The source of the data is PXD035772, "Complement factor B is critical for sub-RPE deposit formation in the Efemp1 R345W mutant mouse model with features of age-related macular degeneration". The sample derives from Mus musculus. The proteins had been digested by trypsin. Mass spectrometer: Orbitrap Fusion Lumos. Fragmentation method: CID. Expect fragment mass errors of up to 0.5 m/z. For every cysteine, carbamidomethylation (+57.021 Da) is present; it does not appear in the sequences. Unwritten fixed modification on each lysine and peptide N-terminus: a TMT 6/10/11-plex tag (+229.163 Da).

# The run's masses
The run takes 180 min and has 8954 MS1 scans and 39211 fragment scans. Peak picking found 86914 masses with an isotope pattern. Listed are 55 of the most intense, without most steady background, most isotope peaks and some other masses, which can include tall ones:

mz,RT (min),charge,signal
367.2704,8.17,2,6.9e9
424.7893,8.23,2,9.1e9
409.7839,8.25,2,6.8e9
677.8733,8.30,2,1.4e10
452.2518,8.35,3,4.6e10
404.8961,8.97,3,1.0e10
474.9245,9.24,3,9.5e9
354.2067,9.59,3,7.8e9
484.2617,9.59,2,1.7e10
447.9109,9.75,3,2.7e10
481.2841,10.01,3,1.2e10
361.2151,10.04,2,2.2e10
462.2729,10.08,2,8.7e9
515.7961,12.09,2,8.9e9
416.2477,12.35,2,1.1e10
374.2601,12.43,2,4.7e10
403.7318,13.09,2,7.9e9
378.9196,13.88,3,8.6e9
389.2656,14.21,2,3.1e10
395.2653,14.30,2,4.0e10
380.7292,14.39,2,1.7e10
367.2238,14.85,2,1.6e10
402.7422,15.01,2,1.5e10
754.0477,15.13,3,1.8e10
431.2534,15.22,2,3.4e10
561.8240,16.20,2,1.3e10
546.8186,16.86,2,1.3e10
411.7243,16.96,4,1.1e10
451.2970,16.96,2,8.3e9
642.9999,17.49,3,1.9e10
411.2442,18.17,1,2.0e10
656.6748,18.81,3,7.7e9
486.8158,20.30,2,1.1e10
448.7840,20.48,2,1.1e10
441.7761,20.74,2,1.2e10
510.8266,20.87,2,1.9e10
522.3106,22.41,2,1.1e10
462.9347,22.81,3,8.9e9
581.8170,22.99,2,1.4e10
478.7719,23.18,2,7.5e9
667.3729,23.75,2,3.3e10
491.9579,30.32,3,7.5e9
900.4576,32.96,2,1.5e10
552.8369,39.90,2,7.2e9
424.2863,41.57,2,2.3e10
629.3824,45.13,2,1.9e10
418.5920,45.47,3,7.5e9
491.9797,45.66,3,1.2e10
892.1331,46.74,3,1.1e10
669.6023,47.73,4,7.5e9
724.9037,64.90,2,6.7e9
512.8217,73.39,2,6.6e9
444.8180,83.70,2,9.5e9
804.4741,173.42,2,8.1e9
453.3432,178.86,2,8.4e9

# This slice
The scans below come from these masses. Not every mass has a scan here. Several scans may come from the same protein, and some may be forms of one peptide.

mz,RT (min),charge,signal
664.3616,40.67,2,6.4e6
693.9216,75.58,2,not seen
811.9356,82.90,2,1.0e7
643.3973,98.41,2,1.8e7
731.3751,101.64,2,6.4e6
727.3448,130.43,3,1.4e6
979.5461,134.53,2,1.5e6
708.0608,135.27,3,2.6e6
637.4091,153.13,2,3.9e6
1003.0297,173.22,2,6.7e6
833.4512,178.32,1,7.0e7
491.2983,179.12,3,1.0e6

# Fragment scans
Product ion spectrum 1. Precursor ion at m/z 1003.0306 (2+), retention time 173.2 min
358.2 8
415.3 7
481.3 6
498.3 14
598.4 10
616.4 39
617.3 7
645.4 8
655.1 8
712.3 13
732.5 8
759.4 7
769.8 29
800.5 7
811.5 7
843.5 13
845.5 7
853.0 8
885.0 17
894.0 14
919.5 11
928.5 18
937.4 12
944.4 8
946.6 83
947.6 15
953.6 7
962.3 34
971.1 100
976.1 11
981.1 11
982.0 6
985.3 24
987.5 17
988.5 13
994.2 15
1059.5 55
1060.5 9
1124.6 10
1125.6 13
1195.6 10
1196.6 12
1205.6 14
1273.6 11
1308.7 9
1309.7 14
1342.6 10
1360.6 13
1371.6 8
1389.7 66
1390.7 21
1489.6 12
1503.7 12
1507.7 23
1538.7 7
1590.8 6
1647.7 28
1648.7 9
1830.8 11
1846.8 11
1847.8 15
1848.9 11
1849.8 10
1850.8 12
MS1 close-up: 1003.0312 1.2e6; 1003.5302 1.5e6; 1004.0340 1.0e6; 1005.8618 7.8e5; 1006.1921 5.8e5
Plausible peptides:
  QGSNPSGSDTLSFPLLR [99%]
Source protein: Ankyrin repeat and IBR domain-containing protein 1 (Ankib1, Q6ZPS6)
Annotation: 498.3 y4, 645.4 y5, 732.5 y6, 845.5 y7, 946.6 y8, 1205.6 y11, 1389.7 y13, 1503.7 y14, 1590.8 y15, 1647.7 y16, 358.2 b1, 415.3 b2, 616.4 b4, 800.5 b6, 944.4 b8, 1059.5 b9, 1273.6 b11, 1360.6 b12, 1507.7 b13, 1830.8 b16, 481.3 y4-NH3, 928.5 y8-H2O, 1342.6 b12-H2O, 1489.6 b13-H2O, 994.2 precursor-H2O++, 617.3 b4 M+1, 947.6 y8 M+1, 1060.5 b9 M+1, 1390.7 y13 M+1, 1648.7 y16 M+1

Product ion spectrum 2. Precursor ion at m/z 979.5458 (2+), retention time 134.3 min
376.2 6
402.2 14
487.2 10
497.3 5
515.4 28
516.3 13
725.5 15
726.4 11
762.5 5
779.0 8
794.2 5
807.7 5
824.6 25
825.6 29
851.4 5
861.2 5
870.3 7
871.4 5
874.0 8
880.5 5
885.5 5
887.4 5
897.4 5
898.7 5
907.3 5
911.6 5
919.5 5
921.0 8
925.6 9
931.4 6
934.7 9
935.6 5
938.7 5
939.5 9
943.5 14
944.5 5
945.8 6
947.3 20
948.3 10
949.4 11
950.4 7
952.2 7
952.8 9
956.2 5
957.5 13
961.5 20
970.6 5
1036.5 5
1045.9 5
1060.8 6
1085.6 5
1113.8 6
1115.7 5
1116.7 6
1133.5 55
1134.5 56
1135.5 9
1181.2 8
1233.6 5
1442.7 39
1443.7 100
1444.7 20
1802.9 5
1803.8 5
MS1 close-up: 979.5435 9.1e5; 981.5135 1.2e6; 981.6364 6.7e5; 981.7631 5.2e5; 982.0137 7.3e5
Plausible peptides:
  ATIPLVPNEECQK picked at isotope +1 [99%]
Source protein: Plasma kallikrein (Klkb1, P26262)
Annotation: 376.2 y1, 1036.5 y6, 1133.5 y7, 1442.7 y10, 402.2 b2, 515.4 b3, 725.5 b5, 824.6 b6, 1115.7 y7-H2O, 497.3 b3-H2O, 487.2 a3 or y2-NH3, 516.3 b3 M+1

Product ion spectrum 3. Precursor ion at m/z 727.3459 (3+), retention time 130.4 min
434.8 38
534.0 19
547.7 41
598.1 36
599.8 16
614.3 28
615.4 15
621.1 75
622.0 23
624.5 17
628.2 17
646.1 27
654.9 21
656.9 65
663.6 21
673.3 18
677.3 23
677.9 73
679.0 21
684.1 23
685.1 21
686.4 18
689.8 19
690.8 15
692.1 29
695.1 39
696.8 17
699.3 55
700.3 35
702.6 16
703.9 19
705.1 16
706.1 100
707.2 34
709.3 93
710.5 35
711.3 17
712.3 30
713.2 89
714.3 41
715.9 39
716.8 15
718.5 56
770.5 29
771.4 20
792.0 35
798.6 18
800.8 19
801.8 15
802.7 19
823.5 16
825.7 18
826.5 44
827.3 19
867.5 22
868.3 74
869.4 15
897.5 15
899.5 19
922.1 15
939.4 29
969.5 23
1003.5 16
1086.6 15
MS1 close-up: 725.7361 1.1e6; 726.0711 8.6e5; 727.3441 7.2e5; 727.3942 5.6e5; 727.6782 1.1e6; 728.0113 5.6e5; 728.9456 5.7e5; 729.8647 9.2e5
Plausible peptides:
  EHQEDPEM(+15.99)LIDLM(+15.99)YR [99%]
Source protein: Dedicator of cytokinesis protein 7 (Dock7, Q8R1A4)
Annotation: 598.1 y4, 713.2 y5, 826.5 y6, 939.4 y7, 1086.6 y8, 656.9 y10++, 868.3 b5, 434.8 b5++, 547.7 b7++, 621.1 b8++, 677.9 b9++, 792.0 b11++, 922.1 b13++, 1003.5 b14++, 827.3 y6 M+1, 869.4 b5 M+1

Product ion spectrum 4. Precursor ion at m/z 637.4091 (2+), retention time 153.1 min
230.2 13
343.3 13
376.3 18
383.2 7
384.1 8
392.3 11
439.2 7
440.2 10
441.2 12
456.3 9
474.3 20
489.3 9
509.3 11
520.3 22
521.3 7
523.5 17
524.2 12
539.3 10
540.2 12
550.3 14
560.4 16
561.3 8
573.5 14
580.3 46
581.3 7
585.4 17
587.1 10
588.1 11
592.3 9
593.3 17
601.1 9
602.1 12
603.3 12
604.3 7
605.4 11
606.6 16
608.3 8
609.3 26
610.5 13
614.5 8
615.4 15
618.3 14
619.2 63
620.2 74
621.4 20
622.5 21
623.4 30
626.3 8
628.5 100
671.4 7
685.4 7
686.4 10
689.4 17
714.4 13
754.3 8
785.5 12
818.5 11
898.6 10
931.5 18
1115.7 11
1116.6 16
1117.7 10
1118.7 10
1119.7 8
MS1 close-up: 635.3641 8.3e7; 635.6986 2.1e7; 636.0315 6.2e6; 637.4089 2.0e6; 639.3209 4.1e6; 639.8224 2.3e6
Plausible peptides:
  LLEEALK [99%]
Source protein: Lipolysis-stimulated lipoprotein receptor (Lsr, Q99KG5)
Annotation: 376.3 y1, 489.3 y2, 560.4 y3, 689.4 y4, 818.5 y5, 931.5 y6, 343.3 b1, 456.3 b2, 585.4 b3, 714.4 b4, 785.5 b5, 898.6 b6, 671.4 y4-H2O, 686.4 a4, 628.5 precursor-H2O++, 561.3 y3 M+1

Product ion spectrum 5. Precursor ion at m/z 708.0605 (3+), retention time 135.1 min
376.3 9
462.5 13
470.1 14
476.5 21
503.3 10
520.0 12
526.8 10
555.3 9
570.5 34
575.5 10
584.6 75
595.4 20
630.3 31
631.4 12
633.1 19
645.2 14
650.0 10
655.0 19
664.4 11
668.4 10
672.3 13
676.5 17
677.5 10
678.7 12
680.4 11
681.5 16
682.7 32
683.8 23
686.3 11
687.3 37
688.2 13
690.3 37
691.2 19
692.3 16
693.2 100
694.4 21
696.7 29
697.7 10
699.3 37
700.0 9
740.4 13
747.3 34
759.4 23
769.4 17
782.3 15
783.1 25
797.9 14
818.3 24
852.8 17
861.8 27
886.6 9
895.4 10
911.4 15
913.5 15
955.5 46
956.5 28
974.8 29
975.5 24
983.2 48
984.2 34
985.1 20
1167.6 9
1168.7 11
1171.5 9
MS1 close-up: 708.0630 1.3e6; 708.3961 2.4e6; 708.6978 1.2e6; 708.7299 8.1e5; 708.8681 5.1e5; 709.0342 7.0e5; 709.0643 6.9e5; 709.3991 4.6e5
Plausible peptides:
  LLRLPESEPVEAASPER [99%]
Source protein: Threonylcarbamoyl-AMP synthase (Yrdc, Q3U5F4)
Annotation: 630.3 y6, 759.4 y7, 955.5 y9, 1171.5 y11, 699.3 y13++, 476.5 b6++, 520.0 b7++, 1167.6 b8, 584.6 b8++, 633.1 b9++, 682.7 b10++, 747.3 b11++, 818.3 b13++, 861.8 b14++, 974.8 b16++, 595.4 b3-NH3, 631.4 y6 M+1, 956.5 y9 M+1

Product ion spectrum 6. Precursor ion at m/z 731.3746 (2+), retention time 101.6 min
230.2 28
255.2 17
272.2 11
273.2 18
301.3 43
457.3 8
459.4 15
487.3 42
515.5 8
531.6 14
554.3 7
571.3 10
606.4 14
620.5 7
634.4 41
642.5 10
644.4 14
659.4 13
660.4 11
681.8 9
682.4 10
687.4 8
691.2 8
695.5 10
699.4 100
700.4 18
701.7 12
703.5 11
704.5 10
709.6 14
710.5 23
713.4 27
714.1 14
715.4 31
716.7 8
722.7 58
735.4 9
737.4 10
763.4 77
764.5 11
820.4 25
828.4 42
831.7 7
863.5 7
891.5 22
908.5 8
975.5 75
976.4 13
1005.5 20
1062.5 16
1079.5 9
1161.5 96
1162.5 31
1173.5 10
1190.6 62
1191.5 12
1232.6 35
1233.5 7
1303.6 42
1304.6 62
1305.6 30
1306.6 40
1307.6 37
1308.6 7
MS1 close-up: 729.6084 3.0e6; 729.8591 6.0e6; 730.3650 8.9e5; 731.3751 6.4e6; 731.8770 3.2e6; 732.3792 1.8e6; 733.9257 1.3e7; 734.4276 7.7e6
Plausible peptides:
  AWFEGANGQPR [99%]
Source protein: Coronin-7 (Coro7, Q9D2V7)
Annotation: 272.2 y2, 457.3 y4, 571.3 y5, 642.5 y6, 699.4 y7, 828.4 y8, 975.5 y9, 1161.5 y10, 301.3 b1, 487.3 b2, 634.4 b3, 763.4 b4, 820.4 b5, 891.5 b6, 1005.5 b7, 1062.5 b8, 1190.6 b9, 255.2 y2-NH3, 554.3 y5-NH3, 682.4 y7-NH3, 1173.5 b9-NH3, 273.2 a1, 459.4 a2, 606.4 a3, 735.4 a4, 863.5 a6, 722.7 precursor-H2O++, 700.4 y7 M+1, 764.5 b4 M+1, 976.4 y9 M+1, 1162.5 y10 M+1, 1191.5 b9 M+1

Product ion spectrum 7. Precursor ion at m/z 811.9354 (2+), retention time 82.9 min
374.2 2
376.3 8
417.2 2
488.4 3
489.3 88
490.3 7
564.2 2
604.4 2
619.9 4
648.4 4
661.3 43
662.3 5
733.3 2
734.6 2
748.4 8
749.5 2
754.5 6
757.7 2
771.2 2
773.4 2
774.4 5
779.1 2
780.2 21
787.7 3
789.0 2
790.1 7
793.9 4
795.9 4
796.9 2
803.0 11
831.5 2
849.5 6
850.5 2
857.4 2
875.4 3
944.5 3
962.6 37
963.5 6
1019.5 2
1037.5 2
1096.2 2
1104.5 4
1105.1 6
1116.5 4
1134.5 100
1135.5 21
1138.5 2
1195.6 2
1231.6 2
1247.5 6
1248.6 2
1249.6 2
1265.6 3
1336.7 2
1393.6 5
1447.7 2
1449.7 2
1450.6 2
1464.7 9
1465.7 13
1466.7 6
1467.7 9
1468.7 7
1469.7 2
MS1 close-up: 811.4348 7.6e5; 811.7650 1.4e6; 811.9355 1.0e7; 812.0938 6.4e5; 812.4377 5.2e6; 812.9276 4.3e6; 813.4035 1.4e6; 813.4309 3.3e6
Plausible peptides:
  GSDGDLTSGDLK [99%]
Source protein: Retinitis pigmentosa 1-like 1 protein (Rp1l1, Q8CGM2)
Annotation: 376.3 y1, 489.3 y2, 604.4 y3, 748.4 y5, 849.5 y6, 962.6 y7, 1249.6 y10, 374.2 b2, 661.3 b5, 774.4 b6, 875.4 b7, 1019.5 b9, 1247.5 b11, 1231.6 y10-H2O, 857.4 b7-H2O, 1134.5 y9 or b10, 803.0 precursor-H2O++, 490.3 y2 M+1, 662.3 b5 M+1, 749.5 y5 M+1, 850.5 y6 M+1, 963.5 y7 M+1, 1248.6 b11 M+1

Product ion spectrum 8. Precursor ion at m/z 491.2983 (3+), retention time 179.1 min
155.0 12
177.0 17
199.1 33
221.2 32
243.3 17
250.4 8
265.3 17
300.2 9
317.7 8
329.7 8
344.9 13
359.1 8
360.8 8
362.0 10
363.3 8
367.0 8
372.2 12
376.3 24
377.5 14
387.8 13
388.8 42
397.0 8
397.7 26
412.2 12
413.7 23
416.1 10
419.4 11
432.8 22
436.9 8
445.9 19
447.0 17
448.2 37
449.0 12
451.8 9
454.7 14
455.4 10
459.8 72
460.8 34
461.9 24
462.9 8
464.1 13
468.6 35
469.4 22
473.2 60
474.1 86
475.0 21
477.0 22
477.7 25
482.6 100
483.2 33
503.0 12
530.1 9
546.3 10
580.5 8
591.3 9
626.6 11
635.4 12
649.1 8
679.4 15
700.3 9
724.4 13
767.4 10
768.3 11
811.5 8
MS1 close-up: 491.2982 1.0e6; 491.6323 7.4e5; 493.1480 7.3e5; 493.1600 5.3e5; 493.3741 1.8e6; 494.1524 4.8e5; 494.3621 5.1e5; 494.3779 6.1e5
Plausible peptides: no confident match

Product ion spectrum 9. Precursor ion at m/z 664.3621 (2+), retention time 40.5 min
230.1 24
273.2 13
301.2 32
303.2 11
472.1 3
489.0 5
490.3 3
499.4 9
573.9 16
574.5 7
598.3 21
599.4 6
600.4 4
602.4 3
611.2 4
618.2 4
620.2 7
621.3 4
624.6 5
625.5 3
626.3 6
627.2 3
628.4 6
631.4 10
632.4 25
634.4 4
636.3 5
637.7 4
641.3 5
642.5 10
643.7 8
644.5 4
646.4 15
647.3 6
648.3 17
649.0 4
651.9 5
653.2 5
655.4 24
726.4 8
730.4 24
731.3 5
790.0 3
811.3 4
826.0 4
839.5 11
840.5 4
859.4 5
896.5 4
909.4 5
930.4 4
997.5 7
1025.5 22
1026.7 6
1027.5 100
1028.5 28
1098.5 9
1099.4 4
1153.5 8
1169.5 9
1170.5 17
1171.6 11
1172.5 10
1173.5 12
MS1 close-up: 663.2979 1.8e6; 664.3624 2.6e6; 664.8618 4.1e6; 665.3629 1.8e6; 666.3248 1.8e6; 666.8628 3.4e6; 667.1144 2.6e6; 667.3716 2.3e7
Plausible peptides:
  APAEAGIGEGAR [99%]
Source protein: Retinitis pigmentosa 1-like 1 protein (Rp1l1, Q8CGM2)
Annotation: 303.2 y3, 602.4 y6, 730.4 y8, 859.4 y9, 930.4 y10, 1027.5 y11, 301.2 b1, 598.3 b4, 726.4 b6, 839.5 b7, 896.5 b8, 1025.5 b9, 1153.5 b11, 273.2 a1, 997.5 a9, 655.4 precursor-H2O++, 599.4 b4 M+1, 731.3 y8 M+1, 840.5 b7 M+1, 1028.5 y11 M+1

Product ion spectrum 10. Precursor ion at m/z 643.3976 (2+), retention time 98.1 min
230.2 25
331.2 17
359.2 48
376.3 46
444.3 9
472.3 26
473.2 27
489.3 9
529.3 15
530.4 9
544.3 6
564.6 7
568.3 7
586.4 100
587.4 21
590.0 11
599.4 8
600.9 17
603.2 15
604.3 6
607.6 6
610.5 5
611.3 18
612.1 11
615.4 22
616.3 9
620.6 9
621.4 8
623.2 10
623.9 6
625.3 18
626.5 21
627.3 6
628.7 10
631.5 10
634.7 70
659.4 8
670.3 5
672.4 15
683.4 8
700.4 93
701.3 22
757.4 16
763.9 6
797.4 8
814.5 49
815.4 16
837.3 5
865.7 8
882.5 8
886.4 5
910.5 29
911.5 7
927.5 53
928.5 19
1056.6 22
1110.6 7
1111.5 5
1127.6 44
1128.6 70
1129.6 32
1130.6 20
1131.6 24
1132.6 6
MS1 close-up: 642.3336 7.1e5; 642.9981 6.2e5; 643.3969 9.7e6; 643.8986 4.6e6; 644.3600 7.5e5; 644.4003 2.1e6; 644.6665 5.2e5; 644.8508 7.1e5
Plausible peptides:
  ELGGNPLK [99%]
Source protein: Decorin (Dcn, P28654)
Annotation: 376.3 y1, 489.3 y2, 586.4 y3, 757.4 y5, 814.5 y6, 927.5 y7, 359.2 b1, 472.3 b2, 529.3 b3, 910.5 b7, 331.2 a1, 444.3 a2, 672.4 a5, 882.5 a7, 683.4 y4-NH3 or b5-NH3, 700.4 y4 or b5, 634.7 precursor-H2O++, 587.4 y3 M+1, 815.4 y6 M+1, 911.5 b7 M+1, 928.5 y7 M+1

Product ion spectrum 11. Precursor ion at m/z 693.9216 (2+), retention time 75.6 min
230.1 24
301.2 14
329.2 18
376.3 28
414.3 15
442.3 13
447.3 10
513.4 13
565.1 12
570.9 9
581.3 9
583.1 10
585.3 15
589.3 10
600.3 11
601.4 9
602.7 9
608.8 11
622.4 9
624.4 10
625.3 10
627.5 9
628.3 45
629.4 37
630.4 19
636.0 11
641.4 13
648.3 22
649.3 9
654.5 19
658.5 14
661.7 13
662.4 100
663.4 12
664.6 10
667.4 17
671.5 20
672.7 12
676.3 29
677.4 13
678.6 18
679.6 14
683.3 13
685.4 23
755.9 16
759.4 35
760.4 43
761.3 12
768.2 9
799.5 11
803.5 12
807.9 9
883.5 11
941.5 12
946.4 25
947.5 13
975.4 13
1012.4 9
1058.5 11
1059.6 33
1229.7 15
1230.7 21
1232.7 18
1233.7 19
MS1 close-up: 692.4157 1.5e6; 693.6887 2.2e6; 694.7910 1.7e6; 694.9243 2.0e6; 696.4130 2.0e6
Plausible peptides:
  VLGEPSQAK [98%]
Source protein: Retinitis pigmentosa 1-like 1 protein (Rp1l1, Q8CGM2)
Annotation: 376.3 y1, 447.3 y2, 662.4 y4, 759.4 y5, 1058.5 y8, 329.2 b1, 442.3 b2, 628.3 b4, 301.2 a1, 414.3 a2, 600.3 a4, 663.4 y4 M+1

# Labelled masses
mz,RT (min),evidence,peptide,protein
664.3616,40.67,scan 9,APAEAGIGEGAR,Rp1l1
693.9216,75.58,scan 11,VLGEPSQAK,Rp1l1
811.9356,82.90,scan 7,GSDGDLTSGDLK,Rp1l1
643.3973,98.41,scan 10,ELGGNPLK,Dcn
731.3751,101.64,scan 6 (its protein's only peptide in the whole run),AWFEGANGQPR,Coro7 (rests on one peptide)
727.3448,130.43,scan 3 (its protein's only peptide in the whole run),EHQEDPEM(+15.99)LIDLM(+15.99)YR,Dock7 (rests on one peptide)
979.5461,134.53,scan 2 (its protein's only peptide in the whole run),ATIPLVPNEECQK picked at isotope +1,Klkb1 (rests on one peptide)
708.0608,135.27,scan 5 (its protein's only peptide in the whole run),LLRLPESEPVEAASPER,Yrdc (rests on one peptide)
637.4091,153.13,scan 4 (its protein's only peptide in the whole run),LLEEALK,Lsr (rests on one peptide)
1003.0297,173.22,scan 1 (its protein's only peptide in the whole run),QGSNPSGSDTLSFPLLR,Ankib1 (rests on one peptide)
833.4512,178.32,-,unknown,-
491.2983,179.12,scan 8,unknown,-

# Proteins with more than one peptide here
- Scans 7, 9 and 11: 3 peptides of Retinitis pigmentosa 1-like 1 protein (Rp1l1, Q8CGM2). These scans cover residues 970-978, 1022-1033 and 1778-1789 of its 1859 residues.